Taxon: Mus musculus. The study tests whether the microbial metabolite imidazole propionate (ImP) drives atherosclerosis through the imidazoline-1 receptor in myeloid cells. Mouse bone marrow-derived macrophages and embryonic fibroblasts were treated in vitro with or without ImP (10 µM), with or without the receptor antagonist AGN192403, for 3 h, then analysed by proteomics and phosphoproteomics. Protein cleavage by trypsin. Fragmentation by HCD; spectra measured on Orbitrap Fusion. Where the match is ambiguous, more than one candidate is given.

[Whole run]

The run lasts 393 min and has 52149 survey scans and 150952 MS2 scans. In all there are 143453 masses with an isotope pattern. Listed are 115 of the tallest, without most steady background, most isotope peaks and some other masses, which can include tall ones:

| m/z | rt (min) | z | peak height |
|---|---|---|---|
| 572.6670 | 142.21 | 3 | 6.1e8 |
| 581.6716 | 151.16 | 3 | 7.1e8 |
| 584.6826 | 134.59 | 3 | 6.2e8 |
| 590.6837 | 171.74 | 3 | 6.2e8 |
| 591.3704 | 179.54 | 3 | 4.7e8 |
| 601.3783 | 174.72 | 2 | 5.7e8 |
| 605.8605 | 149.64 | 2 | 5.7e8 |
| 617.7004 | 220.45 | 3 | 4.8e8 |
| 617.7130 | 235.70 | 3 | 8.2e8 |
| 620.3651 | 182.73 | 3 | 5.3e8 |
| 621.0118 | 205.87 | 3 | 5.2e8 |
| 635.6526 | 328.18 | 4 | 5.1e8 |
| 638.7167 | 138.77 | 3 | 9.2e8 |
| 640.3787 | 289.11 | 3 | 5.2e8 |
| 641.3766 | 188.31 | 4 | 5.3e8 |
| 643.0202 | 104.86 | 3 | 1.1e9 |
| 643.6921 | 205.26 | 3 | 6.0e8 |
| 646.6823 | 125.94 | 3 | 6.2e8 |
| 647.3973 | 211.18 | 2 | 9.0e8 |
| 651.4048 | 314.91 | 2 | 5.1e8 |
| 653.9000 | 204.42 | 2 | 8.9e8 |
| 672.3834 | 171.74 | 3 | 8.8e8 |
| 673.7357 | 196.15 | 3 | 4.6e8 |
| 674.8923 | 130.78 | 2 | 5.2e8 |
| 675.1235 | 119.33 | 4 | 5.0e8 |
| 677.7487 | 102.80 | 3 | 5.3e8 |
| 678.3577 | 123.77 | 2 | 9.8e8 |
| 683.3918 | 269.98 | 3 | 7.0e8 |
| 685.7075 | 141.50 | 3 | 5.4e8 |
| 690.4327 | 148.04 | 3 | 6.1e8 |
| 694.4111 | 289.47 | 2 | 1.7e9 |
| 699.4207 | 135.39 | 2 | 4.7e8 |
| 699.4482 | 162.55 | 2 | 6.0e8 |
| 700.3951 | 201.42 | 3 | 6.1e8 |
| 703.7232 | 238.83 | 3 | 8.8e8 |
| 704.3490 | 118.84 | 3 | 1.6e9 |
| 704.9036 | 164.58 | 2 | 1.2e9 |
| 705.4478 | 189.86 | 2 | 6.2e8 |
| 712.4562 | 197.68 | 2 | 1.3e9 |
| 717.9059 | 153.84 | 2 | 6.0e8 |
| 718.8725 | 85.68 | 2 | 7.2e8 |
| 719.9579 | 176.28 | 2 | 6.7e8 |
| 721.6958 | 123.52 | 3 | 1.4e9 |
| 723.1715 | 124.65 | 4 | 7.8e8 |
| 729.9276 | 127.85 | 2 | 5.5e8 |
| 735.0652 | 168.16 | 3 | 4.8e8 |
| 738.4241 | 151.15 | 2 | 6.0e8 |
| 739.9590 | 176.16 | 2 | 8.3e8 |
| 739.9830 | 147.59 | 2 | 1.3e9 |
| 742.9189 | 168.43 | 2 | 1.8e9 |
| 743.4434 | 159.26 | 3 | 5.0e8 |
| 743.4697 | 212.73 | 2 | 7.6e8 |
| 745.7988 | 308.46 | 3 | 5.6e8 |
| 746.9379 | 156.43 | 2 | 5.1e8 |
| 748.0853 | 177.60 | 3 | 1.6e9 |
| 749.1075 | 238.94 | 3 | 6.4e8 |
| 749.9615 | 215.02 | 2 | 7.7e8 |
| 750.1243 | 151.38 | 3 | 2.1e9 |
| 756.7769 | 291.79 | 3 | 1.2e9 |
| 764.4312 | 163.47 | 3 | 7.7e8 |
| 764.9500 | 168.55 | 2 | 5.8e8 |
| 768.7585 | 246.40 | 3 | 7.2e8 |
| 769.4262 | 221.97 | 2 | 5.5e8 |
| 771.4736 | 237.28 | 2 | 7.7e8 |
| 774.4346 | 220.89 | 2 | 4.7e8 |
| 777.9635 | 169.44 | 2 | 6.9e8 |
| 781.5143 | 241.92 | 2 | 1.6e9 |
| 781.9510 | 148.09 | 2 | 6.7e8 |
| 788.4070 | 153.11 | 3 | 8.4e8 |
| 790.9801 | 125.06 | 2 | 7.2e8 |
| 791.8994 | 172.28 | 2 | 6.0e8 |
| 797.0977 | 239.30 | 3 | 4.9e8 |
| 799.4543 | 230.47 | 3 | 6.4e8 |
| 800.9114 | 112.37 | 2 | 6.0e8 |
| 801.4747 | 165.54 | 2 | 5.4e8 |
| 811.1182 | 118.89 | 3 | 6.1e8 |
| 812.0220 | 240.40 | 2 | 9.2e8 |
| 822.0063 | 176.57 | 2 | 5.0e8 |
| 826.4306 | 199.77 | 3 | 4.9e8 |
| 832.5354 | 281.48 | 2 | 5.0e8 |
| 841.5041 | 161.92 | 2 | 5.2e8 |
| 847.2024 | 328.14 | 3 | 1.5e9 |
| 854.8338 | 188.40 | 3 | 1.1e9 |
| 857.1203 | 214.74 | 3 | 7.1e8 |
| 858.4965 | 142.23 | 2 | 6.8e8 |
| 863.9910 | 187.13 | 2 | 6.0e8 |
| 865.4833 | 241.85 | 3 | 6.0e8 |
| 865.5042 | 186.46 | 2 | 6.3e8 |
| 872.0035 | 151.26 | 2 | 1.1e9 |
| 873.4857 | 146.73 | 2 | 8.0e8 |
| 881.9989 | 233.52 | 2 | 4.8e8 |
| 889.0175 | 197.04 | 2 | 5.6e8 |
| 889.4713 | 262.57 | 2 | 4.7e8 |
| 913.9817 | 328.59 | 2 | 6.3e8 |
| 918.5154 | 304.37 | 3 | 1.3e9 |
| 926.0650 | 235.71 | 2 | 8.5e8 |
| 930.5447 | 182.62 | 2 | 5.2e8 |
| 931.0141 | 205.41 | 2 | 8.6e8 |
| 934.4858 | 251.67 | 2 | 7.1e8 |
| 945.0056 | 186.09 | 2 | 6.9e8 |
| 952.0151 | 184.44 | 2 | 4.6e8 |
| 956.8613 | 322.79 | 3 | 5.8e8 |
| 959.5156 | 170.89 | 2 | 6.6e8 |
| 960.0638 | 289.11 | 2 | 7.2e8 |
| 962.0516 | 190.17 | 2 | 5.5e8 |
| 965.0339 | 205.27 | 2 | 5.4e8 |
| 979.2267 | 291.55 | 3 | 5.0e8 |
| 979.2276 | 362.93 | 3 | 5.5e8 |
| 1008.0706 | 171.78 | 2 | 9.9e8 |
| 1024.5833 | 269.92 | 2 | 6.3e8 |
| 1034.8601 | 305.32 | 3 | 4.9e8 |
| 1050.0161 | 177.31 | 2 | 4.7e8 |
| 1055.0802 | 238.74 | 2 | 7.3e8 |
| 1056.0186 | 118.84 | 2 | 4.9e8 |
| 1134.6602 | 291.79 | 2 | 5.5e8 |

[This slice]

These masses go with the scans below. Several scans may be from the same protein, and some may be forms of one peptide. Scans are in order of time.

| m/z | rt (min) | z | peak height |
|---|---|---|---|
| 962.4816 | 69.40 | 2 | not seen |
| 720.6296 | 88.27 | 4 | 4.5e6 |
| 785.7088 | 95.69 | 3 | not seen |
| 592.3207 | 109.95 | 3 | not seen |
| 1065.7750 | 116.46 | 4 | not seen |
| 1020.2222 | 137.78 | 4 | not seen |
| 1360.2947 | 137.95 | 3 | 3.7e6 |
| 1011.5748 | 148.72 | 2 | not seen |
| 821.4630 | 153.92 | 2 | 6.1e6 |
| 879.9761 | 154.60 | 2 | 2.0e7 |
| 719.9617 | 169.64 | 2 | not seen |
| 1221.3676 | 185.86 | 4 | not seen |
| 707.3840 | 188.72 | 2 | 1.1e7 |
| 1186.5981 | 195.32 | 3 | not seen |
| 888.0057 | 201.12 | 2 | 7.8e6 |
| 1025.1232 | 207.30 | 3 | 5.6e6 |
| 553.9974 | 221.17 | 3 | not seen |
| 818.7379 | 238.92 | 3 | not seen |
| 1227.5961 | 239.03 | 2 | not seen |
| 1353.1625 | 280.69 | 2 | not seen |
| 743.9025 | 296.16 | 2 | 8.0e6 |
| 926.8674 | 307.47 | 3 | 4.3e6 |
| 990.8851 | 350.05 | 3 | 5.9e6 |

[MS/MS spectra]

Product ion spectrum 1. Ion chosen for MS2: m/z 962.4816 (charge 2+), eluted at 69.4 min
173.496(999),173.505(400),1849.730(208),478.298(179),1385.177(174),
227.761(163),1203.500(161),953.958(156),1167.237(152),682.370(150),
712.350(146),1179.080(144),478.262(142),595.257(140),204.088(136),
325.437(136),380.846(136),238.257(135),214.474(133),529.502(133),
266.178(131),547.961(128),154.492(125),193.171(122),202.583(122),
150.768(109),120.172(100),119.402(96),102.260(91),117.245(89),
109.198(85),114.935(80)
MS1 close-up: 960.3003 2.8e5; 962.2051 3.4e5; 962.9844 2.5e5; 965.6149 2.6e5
Proposed peptides: no confident match

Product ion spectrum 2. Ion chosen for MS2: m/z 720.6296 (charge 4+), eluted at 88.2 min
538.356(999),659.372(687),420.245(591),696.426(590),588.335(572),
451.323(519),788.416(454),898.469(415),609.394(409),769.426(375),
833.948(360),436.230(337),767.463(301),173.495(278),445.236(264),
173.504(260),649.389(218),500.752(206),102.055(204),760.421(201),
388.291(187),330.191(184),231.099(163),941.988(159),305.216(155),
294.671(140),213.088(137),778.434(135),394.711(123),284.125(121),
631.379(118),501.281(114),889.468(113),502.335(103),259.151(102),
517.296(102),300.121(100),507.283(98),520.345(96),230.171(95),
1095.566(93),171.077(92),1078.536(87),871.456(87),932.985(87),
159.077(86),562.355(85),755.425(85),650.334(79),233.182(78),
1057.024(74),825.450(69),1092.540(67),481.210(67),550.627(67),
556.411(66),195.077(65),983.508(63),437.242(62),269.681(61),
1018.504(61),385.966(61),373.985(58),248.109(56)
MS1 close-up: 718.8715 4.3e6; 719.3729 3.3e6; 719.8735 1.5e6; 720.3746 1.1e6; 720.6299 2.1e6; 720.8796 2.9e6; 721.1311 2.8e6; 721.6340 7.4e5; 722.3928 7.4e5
Proposed peptides:
1) (tmtpro)-DPAAETESK(tmtpro)EESTEASASK(tmtpro) (confidence 99%)
Annotated peaks: 102.06 Imm-E, 159.08 internal AS, 213.09 internal ET-H2O, 231.10 internal ET, 269.68 y2^2, 305.22 intact tag, 420.25 b1, 451.32 y1, 517.30 b2, 520.35 y2-H2O, 538.36 y2, 562.36 internal K(tmtpro)E, 588.34 b3, 609.39 y3, 631.38 a4, 649.39 internal ESK(tmtpro), 659.37 b4, 696.43 y4, 760.42 b9-H2O^2, 767.46 y5, 769.43 b9^2, 778.43 internal ESK(tmtpro)E, 788.42 b5, 833.95 b10^2, 871.46 b6-H2O, 889.47 b6, 898.47 b11^2, 932.99 b12-H2O^2, 941.99 b12^2, 983.51 b13-H2O^2, 1018.50 b7, 1057.02 b14^2

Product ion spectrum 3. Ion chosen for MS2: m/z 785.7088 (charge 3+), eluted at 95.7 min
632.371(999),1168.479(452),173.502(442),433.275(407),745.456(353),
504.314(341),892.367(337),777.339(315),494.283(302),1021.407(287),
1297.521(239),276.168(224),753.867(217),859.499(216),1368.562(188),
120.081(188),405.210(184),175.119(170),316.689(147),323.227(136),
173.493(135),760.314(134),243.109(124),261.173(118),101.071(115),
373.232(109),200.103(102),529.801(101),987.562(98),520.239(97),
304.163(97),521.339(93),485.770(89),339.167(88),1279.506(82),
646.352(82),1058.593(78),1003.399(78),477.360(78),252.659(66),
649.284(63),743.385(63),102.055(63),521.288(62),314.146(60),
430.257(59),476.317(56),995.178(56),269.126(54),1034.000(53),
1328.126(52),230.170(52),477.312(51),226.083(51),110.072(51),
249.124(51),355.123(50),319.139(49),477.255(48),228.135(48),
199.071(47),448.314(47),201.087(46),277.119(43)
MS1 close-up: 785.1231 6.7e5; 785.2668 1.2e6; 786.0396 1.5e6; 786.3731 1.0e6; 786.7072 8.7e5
Proposed peptides:
1) (tmtpro)-QAQLNQAEFEDQEDETR (confidence 99%)
Annotated peaks: 101.07 Imm-Q, 102.06 Imm-E, 120.08 Imm-F, 175.12 y1, 200.10 internal AQ, 201.09 internal AE, 228.14 internal LN, 243.11 internal NQ, 249.12 internal EF-CO, 276.17 y2, 277.12 internal EF, 314.15 internal NQA, 405.21 y3, 433.28 b1, 476.32 a2, 504.31 b2, 520.24 y4, 632.37 b3, 649.28 y5, 745.46 b4, 760.31 y6-NH3, 777.34 y6, 859.50 b5, 892.37 y7, 987.56 b6, 1003.40 y8-H2O, 1021.41 y8, 1058.59 b7, 1168.48 y9, 1279.51 y10-H2O, 1297.52 y10, 1368.56 y11

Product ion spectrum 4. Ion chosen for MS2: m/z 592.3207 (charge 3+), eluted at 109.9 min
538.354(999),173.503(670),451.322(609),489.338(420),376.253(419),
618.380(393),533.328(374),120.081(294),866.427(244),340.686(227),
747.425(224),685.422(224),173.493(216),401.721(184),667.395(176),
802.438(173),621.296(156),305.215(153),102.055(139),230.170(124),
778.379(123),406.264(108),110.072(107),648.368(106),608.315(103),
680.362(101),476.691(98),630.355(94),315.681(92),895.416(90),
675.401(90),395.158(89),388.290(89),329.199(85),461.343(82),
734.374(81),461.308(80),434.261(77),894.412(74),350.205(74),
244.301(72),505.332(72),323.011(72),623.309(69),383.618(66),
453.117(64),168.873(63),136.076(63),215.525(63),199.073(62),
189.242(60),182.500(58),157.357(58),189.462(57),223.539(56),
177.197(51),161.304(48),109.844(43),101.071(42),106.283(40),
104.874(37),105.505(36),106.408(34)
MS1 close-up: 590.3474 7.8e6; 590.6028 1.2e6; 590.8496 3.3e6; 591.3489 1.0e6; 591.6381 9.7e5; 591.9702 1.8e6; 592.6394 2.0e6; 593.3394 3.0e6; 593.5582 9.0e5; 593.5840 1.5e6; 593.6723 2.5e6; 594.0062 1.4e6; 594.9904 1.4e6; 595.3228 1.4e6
Proposed peptides:
1) (tmtpro)-EVM(ox)ADLEESK(tmtpro) (confidence 99%)
Annotated peaks: 102.06 Imm-E, 305.22 intact tag, 406.26 a1, 434.26 b1, 451.32 y1, 505.33 a2, 533.33 b2, 538.35 y2, 667.40 y3, 680.36 b3, 866.43 b5

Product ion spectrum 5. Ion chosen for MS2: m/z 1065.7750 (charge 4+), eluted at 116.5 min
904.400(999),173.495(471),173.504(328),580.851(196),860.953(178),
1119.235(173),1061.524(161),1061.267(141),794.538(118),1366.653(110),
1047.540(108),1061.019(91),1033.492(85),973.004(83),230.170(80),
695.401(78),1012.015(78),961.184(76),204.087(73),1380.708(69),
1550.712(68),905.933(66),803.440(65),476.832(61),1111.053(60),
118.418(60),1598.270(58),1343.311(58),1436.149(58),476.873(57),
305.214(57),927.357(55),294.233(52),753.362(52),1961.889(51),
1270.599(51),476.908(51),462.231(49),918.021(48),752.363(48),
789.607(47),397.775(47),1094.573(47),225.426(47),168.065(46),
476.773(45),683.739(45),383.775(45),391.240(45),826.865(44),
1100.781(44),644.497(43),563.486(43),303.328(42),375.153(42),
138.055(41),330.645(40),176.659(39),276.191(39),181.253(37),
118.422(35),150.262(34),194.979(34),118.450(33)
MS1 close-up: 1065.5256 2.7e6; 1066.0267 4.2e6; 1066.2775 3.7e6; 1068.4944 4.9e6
Proposed peptides:
1) (tmtpro)-GK(tmtpro)PGPDTQSEDIEEEEVK(tmtpro)EETDPSEEESAR isolated at M+1 (confidence 90%)
Annotated peaks: 305.21 intact tag, 397.78 b2^2, 462.23 y4, 580.85 b6^2, 695.40 b8^2, 794.54 b2, 803.44 b10^2, 860.95 b11^2, 904.40 y8, 905.93 y13^2, 961.18 b18^3, 973.00 b13-H2O^2, 1061.02 p-H2O^4, 1061.27 p-NH3^4, 1061.52 p-NH3^4 13C, 1111.05 b15^2, 1119.24 b22^3

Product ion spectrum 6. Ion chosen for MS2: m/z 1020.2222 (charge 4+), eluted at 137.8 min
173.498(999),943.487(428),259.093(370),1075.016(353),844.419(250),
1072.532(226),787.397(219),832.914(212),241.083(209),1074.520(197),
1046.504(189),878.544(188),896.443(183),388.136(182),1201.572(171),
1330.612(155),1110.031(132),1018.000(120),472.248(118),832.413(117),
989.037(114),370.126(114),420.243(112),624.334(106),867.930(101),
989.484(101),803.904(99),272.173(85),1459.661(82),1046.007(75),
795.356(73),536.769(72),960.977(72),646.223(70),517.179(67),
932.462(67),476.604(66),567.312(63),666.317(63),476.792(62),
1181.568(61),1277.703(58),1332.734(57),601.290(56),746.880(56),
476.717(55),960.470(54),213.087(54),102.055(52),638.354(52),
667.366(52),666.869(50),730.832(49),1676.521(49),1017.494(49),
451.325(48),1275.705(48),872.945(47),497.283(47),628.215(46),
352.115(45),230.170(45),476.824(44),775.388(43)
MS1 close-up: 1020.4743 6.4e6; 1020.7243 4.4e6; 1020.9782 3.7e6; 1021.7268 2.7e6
Proposed peptides:
1) (tmtpro)-DFGYGVEEEEEEAAAGGGGGAGAGGGC(cam)GPGGADSSK(tmtpro)PR (confidence 99%)
Annotated peaks: 102.06 Imm-E, 241.08 internal EE-H2O, 259.09 internal EE, 272.17 y2, 370.13 internal EEE-H2O, 388.14 internal EEE, 420.24 b1, 497.28 y6^2, 517.18 internal EEEE, 567.31 b2, 624.33 b3, 638.35 y10^2, 666.87 y11^2, 667.37 y11^2 13C, 746.88 y12^2, 775.39 y13^2, 787.40 b4, 803.90 y14^2, 832.41 y15^2, 832.91 y15^2 13C, 844.42 b5, 867.93 y16^2, 878.54 y5, 896.44 y17^2, 943.49 b6, 960.47 y19^2, 960.98 y19^2 13C, 1017.49 y21^2, 1046.01 y22^2, 1072.53 b7, 1074.52 y23^2, 1075.02 y23^2 13C, 1110.03 y24^2, 1201.57 b8, 1275.71 y10, 1330.61 b9, 1332.73 y11, 1459.66 b10

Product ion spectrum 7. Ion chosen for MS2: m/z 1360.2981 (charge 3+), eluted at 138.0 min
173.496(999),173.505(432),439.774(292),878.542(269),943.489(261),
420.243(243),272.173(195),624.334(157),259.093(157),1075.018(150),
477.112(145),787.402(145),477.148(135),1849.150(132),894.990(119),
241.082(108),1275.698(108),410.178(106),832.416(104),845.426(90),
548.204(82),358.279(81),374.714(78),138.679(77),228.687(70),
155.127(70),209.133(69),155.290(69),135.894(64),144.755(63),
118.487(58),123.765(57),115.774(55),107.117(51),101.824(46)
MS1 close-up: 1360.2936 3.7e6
Proposed peptides:
1) (tmtpro)-DFGYGVEEEEEEAAAGGGGGAGAGGGC(cam)GPGGADSSK(tmtpro)PR isolated at M+1 (confidence 60%)
Annotated peaks: 272.17 y2, 420.24 b1, 439.77 y5^2, 624.33 b3, 787.40 b4, 832.42 y15^2, 878.54 y5, 943.49 b6, 1275.70 y10

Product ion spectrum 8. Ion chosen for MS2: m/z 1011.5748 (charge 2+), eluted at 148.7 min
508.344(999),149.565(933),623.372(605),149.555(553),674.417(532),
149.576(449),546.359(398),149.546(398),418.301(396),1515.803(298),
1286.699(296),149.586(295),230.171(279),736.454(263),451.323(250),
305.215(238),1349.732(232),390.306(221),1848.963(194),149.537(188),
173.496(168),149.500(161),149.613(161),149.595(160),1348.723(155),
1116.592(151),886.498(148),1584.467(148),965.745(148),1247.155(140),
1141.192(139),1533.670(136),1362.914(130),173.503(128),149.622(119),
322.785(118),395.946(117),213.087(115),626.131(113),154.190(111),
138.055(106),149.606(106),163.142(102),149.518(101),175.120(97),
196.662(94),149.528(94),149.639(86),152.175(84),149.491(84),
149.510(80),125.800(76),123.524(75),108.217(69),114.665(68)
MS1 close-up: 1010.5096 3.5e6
Proposed peptides:
1) (tmtpro)-LQQPDTEAVLN(deam)GK(tmtpro) (confidence 99%)
Annotated peaks: 305.22 intact tag, 390.31 a1, 418.30 b1, 451.32 y1, 508.34 y2, 546.36 b2, 623.37 y3, 674.42 b3, 736.45 y4, 886.50 b5, 1116.59 b7, 1286.70 b9

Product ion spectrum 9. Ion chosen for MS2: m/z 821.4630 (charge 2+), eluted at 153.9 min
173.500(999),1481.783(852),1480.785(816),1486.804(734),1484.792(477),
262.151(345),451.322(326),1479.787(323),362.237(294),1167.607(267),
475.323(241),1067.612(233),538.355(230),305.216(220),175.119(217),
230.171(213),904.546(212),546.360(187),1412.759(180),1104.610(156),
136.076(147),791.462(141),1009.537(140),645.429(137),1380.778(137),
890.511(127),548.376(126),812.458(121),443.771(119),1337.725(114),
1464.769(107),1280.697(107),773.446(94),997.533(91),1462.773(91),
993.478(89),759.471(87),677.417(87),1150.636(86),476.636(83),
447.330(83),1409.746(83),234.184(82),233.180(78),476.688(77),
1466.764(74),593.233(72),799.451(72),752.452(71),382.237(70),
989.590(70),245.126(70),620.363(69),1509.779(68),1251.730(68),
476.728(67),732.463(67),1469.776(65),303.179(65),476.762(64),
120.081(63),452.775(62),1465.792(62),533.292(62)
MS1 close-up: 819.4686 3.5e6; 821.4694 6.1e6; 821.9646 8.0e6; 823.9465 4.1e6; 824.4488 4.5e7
Proposed peptides:
1) (tmtpro)-GLGTGTLYIAESR (confidence 99%)
Annotated peaks: 136.08 Imm-Y, 175.12 y1, 245.13 y2-NH3, 262.15 y2, 305.22 intact tag, 362.24 b1, 447.33 a2, 475.32 b2, 476.76 y8^2, 773.45 b6-H2O, 791.46 b6, 812.46 p-H2O^2, 904.55 b7, 1009.54 y9, 1067.61 b8, 1167.61 y11, 1251.73 b10, 1280.70 y12, 1380.78 b11
Apparently also in the isolation window: (tmtpro)-GLAVNMVDSK(tmtpro)/2 at m/z 821.47, with 451.32 y1, 538.36 y2, 546.36 b3, 645.43 b4, 752.45 y4, 759.47 b5, 890.51 b6, 997.53 y6, 1104.61 b8

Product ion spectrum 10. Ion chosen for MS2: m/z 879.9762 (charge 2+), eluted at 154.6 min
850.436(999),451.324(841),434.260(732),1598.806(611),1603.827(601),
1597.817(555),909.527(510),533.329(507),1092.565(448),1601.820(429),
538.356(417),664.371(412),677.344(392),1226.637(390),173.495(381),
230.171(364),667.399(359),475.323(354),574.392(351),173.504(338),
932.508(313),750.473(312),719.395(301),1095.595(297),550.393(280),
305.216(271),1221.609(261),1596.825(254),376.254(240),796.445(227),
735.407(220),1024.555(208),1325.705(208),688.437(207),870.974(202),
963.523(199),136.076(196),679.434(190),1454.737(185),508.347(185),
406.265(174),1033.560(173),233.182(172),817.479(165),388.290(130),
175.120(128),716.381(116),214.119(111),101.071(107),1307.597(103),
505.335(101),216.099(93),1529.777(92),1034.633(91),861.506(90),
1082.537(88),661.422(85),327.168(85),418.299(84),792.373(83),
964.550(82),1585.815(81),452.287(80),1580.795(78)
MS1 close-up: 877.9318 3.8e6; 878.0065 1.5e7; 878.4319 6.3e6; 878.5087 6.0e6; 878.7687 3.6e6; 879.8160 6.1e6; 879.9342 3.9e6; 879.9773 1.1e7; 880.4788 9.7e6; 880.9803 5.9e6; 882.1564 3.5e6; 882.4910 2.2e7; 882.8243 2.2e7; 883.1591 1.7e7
Against scan 4, the neutral mass is about 16.00 Da lighter. Recurring here: that scan's b1, b2, y1, y2 and y3. Shifted by that mass: scan 4's b3 to 664.37, b5 to 850.44.
Proposed peptides:
1) (tmtpro)-EVMADLEESK(tmtpro) (confidence 99%)
Annotated peaks: 305.22 intact tag, 406.27 a1, 434.26 b1, 451.32 y1, 505.34 a2, 533.33 b2, 538.36 y2, 664.37 b3, 667.40 y3, 735.41 b4, 796.45 y4, 850.44 b5, 870.97 p-H2O^2, 909.53 y5, 963.52 b6, 1024.56 y6, 1092.57 b7, 1095.60 y7, 1221.61 b8, 1226.64 y8, 1325.71 y9
Apparently also in the isolation window: (tmtpro)-AVVNEDTQGNVSQLQAEVK(tmtpro)/3 at m/z 879.82, with 475.32 b2, 550.39 y2, 574.39 b3, 679.43 y3, 688.44 b4, 750.47 y4, 817.48 b5, 932.51 b6, 1033.56 b7

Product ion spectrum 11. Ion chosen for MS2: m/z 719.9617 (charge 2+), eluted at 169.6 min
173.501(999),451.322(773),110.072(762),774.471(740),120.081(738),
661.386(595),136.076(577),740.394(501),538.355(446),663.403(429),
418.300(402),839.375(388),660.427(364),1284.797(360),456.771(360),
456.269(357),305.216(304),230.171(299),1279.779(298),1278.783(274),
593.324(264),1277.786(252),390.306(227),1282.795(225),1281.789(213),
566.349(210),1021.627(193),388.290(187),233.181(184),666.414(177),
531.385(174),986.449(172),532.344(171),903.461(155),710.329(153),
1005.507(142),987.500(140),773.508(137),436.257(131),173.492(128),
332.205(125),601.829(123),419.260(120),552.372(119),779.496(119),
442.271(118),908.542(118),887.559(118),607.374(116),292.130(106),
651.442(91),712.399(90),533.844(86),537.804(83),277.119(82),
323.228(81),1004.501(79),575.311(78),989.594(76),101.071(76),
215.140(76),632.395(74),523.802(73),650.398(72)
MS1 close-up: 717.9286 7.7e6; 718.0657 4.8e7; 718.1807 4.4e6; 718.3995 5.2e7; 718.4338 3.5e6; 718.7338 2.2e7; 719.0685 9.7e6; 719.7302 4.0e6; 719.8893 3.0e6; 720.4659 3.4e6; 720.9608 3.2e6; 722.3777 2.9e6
Proposed peptides:
1) (tmtpro)-LLEAGSLK(tmtpro) (confidence 60%)
Annotated peaks: 305.22 intact tag, 390.31 a1, 418.30 b1, 451.32 y1, 531.39 b2, 651.44 y3, 660.43 b3, 779.50 y5, 908.54 y6, 1021.63 y7

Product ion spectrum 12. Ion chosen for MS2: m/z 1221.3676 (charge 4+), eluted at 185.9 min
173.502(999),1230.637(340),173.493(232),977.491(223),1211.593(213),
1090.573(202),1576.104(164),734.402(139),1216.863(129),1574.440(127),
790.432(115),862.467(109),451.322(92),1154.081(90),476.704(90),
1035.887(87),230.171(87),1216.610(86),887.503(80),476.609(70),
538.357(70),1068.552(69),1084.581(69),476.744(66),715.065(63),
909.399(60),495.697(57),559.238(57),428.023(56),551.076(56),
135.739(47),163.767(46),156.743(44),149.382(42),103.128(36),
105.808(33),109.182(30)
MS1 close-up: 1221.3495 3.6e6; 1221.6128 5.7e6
Proposed peptides:
1) (tmtpro)-GEVAEMFSYEESNPK(tmtpro)DPAAETESK(tmtpro)EESTEASASK(tmtpro) isolated at M+1 (confidence 60%)
Annotated peaks: 451.32 y1, 538.36 y2, 790.43 b5, 1068.55 b7, 1084.58 y8, 1154.08 b15^2, 1211.59 b16^2, 1216.61 p-H2O^4, 1216.86 p-NH3^4, 1230.64 y18^2

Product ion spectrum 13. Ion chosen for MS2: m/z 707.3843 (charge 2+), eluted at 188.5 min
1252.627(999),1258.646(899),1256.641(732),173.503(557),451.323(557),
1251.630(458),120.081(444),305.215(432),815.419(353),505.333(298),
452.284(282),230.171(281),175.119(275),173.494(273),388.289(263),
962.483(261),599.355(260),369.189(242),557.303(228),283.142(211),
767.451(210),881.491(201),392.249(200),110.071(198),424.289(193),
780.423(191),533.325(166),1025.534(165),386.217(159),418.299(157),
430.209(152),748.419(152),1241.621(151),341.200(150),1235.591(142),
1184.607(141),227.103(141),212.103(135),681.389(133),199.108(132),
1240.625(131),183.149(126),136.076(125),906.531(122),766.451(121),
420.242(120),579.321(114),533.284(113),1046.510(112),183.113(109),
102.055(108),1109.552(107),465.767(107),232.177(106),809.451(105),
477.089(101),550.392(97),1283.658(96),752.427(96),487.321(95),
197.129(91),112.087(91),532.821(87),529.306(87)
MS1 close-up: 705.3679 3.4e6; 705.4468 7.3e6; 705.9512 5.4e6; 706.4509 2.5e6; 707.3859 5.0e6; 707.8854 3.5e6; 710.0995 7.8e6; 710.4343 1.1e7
Proposed peptides:
1) (tmtpro)-FFPANFPNR (confidence 99%)
Annotated peaks: 112.09 Imm-R-NH3, 120.08 Imm-F, 175.12 y1, 283.14 internal PAN, 305.22 intact tag, 369.19 y3-NH3, 386.22 y3, 424.29 a1, 430.21 internal FPAN, 452.28 b1, 533.28 y4, 599.36 b2, 767.45 b4, 815.42 y7, 881.49 b5, 962.48 y8

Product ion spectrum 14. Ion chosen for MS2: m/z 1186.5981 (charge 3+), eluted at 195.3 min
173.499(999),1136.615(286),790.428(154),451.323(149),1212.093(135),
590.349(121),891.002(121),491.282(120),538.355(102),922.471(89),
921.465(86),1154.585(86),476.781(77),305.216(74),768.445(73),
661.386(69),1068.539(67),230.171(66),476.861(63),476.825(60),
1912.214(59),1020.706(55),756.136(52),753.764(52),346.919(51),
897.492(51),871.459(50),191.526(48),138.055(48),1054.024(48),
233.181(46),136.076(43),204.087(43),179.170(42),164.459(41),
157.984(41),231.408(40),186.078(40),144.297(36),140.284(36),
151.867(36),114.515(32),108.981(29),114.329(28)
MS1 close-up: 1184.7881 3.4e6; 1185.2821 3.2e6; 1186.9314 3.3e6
Proposed peptides:
1) (tmtpro)-GEVAEMFSYEESNPK(tmtpro)DPAAETESK(tmtpro) (confidence 99%)
Annotated peaks: 136.08 Imm-Y, 305.22 intact tag, 451.32 y1, 491.28 b2, 538.36 y2, 590.35 b3, 661.39 b4, 768.45 y4, 790.43 b5, 891.00 y11^2, 897.49 y5, 921.47 b6, 922.47 b6 13C, 1068.54 b7, 1136.62 y8

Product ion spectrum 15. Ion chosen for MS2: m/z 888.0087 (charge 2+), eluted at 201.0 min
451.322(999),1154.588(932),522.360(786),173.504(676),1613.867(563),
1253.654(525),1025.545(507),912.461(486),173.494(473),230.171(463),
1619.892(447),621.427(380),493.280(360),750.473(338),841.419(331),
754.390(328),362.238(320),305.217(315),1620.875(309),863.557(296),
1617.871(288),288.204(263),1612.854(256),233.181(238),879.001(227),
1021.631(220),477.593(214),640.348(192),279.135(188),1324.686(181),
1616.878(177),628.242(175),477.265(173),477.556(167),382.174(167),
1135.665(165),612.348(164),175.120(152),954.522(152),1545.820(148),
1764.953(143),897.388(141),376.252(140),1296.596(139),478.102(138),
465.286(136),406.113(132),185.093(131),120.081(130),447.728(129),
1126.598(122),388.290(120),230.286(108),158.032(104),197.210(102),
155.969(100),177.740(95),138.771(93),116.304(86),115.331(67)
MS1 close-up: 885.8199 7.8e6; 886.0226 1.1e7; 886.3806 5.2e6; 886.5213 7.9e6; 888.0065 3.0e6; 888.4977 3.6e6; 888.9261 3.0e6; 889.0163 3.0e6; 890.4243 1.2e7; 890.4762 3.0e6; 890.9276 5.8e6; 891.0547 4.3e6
Proposed peptides:
1) (tmtpro)-GMFNSALEVAK(tmtpro) (confidence 99%)
Annotated peaks: 120.08 Imm-F, 305.22 intact tag, 362.24 b1, 451.32 y1, 465.29 a2, 493.28 b2, 522.36 y2, 612.35 a3, 621.43 y3, 640.35 b3, 750.47 y4, 754.39 b4, 841.42 b5, 863.56 y5, 879.00 p-H2O^2, 912.46 b6, 1021.63 y7, 1025.55 b7, 1126.60 a8, 1135.67 y8, 1154.59 b8, 1253.65 b9, 1324.69 b10

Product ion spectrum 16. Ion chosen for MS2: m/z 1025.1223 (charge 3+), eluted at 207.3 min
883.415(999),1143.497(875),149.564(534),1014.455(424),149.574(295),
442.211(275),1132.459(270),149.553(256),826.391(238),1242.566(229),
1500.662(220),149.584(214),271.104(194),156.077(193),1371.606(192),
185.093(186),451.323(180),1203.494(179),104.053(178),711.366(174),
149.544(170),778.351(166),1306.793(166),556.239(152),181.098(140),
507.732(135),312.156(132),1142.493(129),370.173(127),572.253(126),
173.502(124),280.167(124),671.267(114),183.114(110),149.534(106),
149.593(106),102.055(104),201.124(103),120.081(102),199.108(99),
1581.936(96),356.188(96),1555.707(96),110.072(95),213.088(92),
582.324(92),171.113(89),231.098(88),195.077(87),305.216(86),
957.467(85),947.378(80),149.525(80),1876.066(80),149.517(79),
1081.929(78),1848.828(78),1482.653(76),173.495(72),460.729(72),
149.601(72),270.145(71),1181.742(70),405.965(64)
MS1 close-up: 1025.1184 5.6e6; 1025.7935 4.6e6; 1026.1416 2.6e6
Proposed peptides:
1) (tmtpro)-NYEDGMEVETTPTVAGQFEDADVDH (confidence 99%)
Annotated peaks: 102.06 Imm-E, 104.05 Imm-M, 110.07 Imm-H, 120.08 Imm-F, 156.08 y1, 171.11 internal VA, 181.10 internal TP-H2O, 183.11 internal TV-H2O, 199.11 internal TP, 201.12 internal TV, 213.09 internal ET-H2O, 231.10 internal ET, 271.10 y2, 305.22 intact tag, 370.17 y3, 556.24 y5, 582.32 b2, 671.27 y6, 711.37 b3, 826.39 b4, 883.42 b5, 947.38 y8, 1014.46 b6, 1132.46 y10, 1143.50 b7, 1203.49 y11, 1242.57 b8, 1371.61 b9, 1482.65 y14-H2O, 1500.66 y14, 1555.71 b11-H2O

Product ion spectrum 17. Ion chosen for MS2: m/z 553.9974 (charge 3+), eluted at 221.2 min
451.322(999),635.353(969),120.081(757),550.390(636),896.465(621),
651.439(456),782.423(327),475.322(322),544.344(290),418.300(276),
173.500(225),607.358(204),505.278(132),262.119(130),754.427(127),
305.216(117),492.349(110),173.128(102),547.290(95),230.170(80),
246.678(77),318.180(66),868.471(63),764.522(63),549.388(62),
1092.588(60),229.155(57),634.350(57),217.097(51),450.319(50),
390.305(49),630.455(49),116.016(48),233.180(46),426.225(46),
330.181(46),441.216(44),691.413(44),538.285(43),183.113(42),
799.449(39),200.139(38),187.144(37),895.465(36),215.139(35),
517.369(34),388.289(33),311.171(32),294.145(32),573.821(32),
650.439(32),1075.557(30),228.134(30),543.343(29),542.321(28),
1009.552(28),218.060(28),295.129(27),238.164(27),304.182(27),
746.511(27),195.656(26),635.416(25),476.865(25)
Proposed peptides:
1) (tmtpro)-LGC(cam)FNLTVK(tmtpro) (confidence 99%)
Annotated peaks: 120.08 Imm-F, 187.14 internal LT-CO, 200.14 internal NL-CO, 215.14 internal LT, 218.06 internal GC(cam), 228.13 internal NL, 262.12 internal FN, 305.22 intact tag, 390.31 a1, 418.30 b1, 451.32 y1, 475.32 b2, 550.39 y2, 607.36 a3, 635.35 b3, 651.44 y3, 746.51 y4-H2O, 754.43 a4, 764.52 y4, 782.42 b4, 868.47 a5, 896.47 b5, 1009.55 b6, 1092.59 b7-H2O

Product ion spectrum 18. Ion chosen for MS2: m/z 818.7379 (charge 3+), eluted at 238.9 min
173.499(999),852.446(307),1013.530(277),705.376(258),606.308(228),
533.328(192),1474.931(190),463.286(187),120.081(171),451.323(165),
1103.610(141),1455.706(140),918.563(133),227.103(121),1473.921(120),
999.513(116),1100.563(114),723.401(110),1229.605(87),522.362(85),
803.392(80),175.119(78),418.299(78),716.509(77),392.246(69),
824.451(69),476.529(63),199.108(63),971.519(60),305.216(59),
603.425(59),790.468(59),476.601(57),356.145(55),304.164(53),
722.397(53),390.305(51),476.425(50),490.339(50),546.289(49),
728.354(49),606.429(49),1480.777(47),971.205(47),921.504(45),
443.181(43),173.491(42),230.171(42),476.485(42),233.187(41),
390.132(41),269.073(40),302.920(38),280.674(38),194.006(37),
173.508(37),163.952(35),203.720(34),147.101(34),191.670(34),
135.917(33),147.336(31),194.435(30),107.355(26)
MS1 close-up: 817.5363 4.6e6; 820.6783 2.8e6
Proposed peptides:
1) (tmtpro)-SAPYEFPEESPIEQLEER (confidence 99%)
Annotated peaks: 120.08 Imm-F, 175.12 y1, 304.16 y2, 305.22 intact tag, 356.15 internal PEE, 392.25 b1, 443.18 internal PEES, 463.29 b2, 546.29 y4, 723.40 b4, 728.35 y12^2, 803.39 y6, 824.45 a5, 852.45 b5, 971.52 a6, 999.51 b6, 1013.53 y8, 1100.56 y9, 1229.61 y10, 1455.71 y12

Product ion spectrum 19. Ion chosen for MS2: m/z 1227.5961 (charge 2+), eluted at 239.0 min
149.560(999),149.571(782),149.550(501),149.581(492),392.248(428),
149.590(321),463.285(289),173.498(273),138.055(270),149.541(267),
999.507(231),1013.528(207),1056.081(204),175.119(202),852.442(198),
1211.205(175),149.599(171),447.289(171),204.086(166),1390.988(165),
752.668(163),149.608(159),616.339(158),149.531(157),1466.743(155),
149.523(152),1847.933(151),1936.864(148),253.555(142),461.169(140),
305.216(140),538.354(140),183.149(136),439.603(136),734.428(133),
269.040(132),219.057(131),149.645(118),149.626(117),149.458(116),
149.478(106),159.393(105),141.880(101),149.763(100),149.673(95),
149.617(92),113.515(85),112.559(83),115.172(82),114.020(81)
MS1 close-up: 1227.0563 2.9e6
The same neutral mass as scan 18, in a different charge state and at about the same time. Recurring here: scan 18's b1, b2, b5, b6, y1 and y8.
Proposed peptides:
1) (tmtpro)-SAPYEFPEESPIEQLEER (confidence 90%)
Annotated peaks: 175.12 y1, 305.22 intact tag, 392.25 b1, 463.29 b2, 852.44 b5, 999.51 b6, 1013.53 y8

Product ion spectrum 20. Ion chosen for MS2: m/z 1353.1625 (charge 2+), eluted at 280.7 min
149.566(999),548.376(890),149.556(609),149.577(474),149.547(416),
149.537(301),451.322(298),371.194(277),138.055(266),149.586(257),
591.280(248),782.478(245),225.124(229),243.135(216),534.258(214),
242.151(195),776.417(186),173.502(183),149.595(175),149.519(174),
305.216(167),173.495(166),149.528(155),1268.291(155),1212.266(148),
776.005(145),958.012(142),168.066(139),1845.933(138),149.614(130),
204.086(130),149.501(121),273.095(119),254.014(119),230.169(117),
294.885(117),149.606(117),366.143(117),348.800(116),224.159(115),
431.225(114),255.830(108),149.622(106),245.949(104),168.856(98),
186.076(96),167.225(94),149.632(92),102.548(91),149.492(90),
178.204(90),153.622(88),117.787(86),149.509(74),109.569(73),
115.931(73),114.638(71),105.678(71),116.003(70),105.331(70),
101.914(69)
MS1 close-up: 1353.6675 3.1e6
Proposed peptides:
1) (ac)-SLQYGAEETPLAGSYGAADSFPK(tmtpro) (confidence 90%)
Annotated peaks: 225.12 b2-H2O, 242.15 internal LAG, 243.14 b2, 305.22 intact tag, 371.19 b3, 451.32 y1, 534.26 b4, 548.38 y2, 591.28 b5, 782.48 y4

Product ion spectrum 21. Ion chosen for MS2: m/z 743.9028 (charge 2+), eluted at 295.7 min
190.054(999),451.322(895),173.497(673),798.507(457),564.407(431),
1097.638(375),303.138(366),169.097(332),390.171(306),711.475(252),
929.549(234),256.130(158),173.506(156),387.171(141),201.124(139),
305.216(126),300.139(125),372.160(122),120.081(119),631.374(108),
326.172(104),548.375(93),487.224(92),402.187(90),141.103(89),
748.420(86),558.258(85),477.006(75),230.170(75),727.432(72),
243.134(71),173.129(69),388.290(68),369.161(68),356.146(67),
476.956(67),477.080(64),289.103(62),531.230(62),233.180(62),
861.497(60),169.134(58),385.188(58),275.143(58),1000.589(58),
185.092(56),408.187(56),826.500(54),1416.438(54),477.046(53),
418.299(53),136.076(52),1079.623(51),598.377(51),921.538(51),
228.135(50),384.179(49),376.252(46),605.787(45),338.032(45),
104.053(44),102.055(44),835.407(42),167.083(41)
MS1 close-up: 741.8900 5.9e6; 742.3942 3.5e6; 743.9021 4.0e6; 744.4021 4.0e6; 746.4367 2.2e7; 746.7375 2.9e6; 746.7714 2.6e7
Proposed peptides:
1) (ac)-M(ox)LSPAMSFLK(tmtpro) (confidence 99%)
Annotated peaks: 104.05 Imm-M, 120.08 Imm-F, 141.10 internal PA-CO, 167.08 internal SP-H2O, 169.10 internal PA, 173.13 internal LS-CO, 185.09 internal SP, 190.05 b1, 201.12 internal LS, 256.13 internal SPA, 275.14 a2, 300.14 internal PAM, 303.14 b2, 305.22 intact tag, 326.17 b3-CH4SO, 372.16 b3-H2O, 387.17 internal SPAM, 390.17 b3, 451.32 y1, 487.22 b4, 558.26 b5, 564.41 y2, 711.48 y3, 798.51 y4, 929.55 y5, 1000.59 y6, 1079.62 y7-H2O, 1097.64 y7

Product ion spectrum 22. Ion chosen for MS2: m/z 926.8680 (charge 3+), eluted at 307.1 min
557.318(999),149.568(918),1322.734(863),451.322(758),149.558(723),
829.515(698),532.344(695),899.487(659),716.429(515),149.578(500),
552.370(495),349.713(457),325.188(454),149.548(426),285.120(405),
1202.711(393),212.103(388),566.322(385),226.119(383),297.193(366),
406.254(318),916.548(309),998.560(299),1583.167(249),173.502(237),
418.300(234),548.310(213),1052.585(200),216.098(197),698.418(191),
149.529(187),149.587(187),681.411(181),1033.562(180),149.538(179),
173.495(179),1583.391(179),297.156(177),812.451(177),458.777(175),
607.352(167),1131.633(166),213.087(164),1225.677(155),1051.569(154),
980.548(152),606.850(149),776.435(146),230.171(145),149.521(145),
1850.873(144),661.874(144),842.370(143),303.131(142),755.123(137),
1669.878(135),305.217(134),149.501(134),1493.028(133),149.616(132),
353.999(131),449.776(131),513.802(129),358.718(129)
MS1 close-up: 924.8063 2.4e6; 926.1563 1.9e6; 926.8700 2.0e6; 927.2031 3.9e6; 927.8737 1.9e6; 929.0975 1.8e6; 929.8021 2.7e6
Proposed peptides:
1) (tmtpro)-LNPSLSQSVILPGGLVSMETK(tmtpro) (confidence 99%)
Annotated peaks: 212.10 internal PGG, 285.12 internal SQS-H2O, 303.13 internal SQS, 305.22 intact tag, 325.19 internal LPGG, 418.30 b1, 451.32 y1, 532.34 b2, 552.37 y2, 661.87 y10^2, 681.41 y3, 698.42 b4-H2O, 716.43 b4, 812.45 y4, 829.52 b5, 899.49 y5, 916.55 b6, 980.55 y6-H2O, 998.56 y6, 1131.63 b8, 1225.68 y9, 1322.73 y10

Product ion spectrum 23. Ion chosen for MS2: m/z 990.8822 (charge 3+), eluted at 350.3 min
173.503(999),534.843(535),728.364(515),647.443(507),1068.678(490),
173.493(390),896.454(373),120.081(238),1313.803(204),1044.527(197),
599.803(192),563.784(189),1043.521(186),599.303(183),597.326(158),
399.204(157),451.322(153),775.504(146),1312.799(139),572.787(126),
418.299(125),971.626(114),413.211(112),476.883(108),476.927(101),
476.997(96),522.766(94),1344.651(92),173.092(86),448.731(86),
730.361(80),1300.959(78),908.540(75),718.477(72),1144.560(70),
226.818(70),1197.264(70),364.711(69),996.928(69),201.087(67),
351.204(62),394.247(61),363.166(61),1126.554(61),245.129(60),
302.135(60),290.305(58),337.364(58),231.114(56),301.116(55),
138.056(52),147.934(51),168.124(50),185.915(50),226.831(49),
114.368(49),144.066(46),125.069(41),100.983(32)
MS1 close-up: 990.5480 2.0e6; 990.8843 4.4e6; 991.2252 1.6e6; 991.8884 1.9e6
Proposed peptides: none found

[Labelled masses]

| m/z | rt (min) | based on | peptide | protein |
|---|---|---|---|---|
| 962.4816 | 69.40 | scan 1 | unknown | - |
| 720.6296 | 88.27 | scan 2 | (tmtpro)-DPAAETESK(tmtpro)EESTEASASK(tmtpro) | Hm13 |
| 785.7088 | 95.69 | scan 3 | (tmtpro)-QAQLNQAEFEDQEDETR | Bms1 |
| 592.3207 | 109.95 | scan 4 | (tmtpro)-EVM(ox)ADLEESK(tmtpro) | Ampd2 |
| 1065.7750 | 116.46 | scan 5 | (tmtpro)-GK(tmtpro)PGPDTQSEDIEEEEVK(tmtpro)EETDPSEEESAR isolated at M+1 | Bms1 |
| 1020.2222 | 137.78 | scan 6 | (tmtpro)-DFGYGVEEEEEEAAAGGGGGAGAGGGC(cam)GPGGADSSK(tmtpro)PR | Rragc |
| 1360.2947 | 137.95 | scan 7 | (tmtpro)-DFGYGVEEEEEEAAAGGGGGAGAGGGC(cam)GPGGADSSK(tmtpro)PR isolated at M+1 (uncertain) | Rragc, if the peptide is right |
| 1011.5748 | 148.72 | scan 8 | (tmtpro)-LQQPDTEAVLN(deam)GK(tmtpro) | Clns1a |
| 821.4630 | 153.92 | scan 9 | (tmtpro)-GLGTGTLYIAESR | Clns1a |
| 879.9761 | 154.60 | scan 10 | (tmtpro)-EVMADLEESK(tmtpro) | Ampd2 |
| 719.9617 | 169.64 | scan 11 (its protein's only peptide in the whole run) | (tmtpro)-LLEAGSLK(tmtpro) (uncertain) | Znf827, if the peptide is right (rests on one peptide) |
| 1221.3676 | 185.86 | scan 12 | (tmtpro)-GEVAEMFSYEESNPK(tmtpro)DPAAETESK(tmtpro)EESTEASASK(tmtpro) isolated at M+1 (uncertain) | Hm13, if the peptide is right |
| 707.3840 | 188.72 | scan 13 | (tmtpro)-FFPANFPNR | Hm13 |
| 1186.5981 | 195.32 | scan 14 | (tmtpro)-GEVAEMFSYEESNPK(tmtpro)DPAAETESK(tmtpro) | Hm13 |
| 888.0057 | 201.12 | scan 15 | (tmtpro)-GMFNSALEVAK(tmtpro) | Bms1 |
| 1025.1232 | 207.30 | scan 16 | (tmtpro)-NYEDGMEVETTPTVAGQFEDADVDH | Clns1a |
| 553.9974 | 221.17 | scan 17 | (tmtpro)-LGC(cam)FNLTVK(tmtpro) | Hdac2 |
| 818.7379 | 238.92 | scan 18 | (tmtpro)-SAPYEFPEESPIEQLEER | Ampd2 |
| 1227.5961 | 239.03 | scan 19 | (tmtpro)-SAPYEFPEESPIEQLEER | Ampd2 |
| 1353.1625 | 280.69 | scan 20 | (ac)-SLQYGAEETPLAGSYGAADSFPK(tmtpro) | Rragc |
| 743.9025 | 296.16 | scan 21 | (ac)-M(ox)LSPAMSFLK(tmtpro) | Clns1a |
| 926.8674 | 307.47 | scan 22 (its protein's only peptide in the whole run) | (tmtpro)-LNPSLSQSVILPGGLVSMETK(tmtpro) | Tcf20 (rests on one peptide) |
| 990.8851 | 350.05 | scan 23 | unknown | - |

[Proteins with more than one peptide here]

- Scans 2, 13 and 14: 3 peptides of Signal peptide peptidase (Hm13, Q9D8V0). These scans cover residues 128-136 and 338-371 of its 378 residues. Scan 12 may belong here too.
- Scans 3, 5 and 15: 3 peptides of MKIAA0187 protein (Bms1, Q6ZQH0). These scans cover residues 800-829, 865-881 and 1052-1062 of its 1287 residues.
- Scans 4, 10, 18 and 19: 2 peptides of AMP deaminase 2 (Ampd2, Q9DBT5). These scans cover residues 87-104 and 470-479 of its 824 residues.
- Scans 6 and 20: 2 peptides of Ras-related GTP-binding protein C (Rragc, Q99K70). These scans cover residues 2-62 of its 398 residues. Scan 7 may belong here too.
- Scans 8, 9, 16 and 21: 4 peptides of Methylosome subunit pICln (Clns1a, Q923F1). These scans cover residues 1-10, 23-48 and 217-241 of its 241 residues.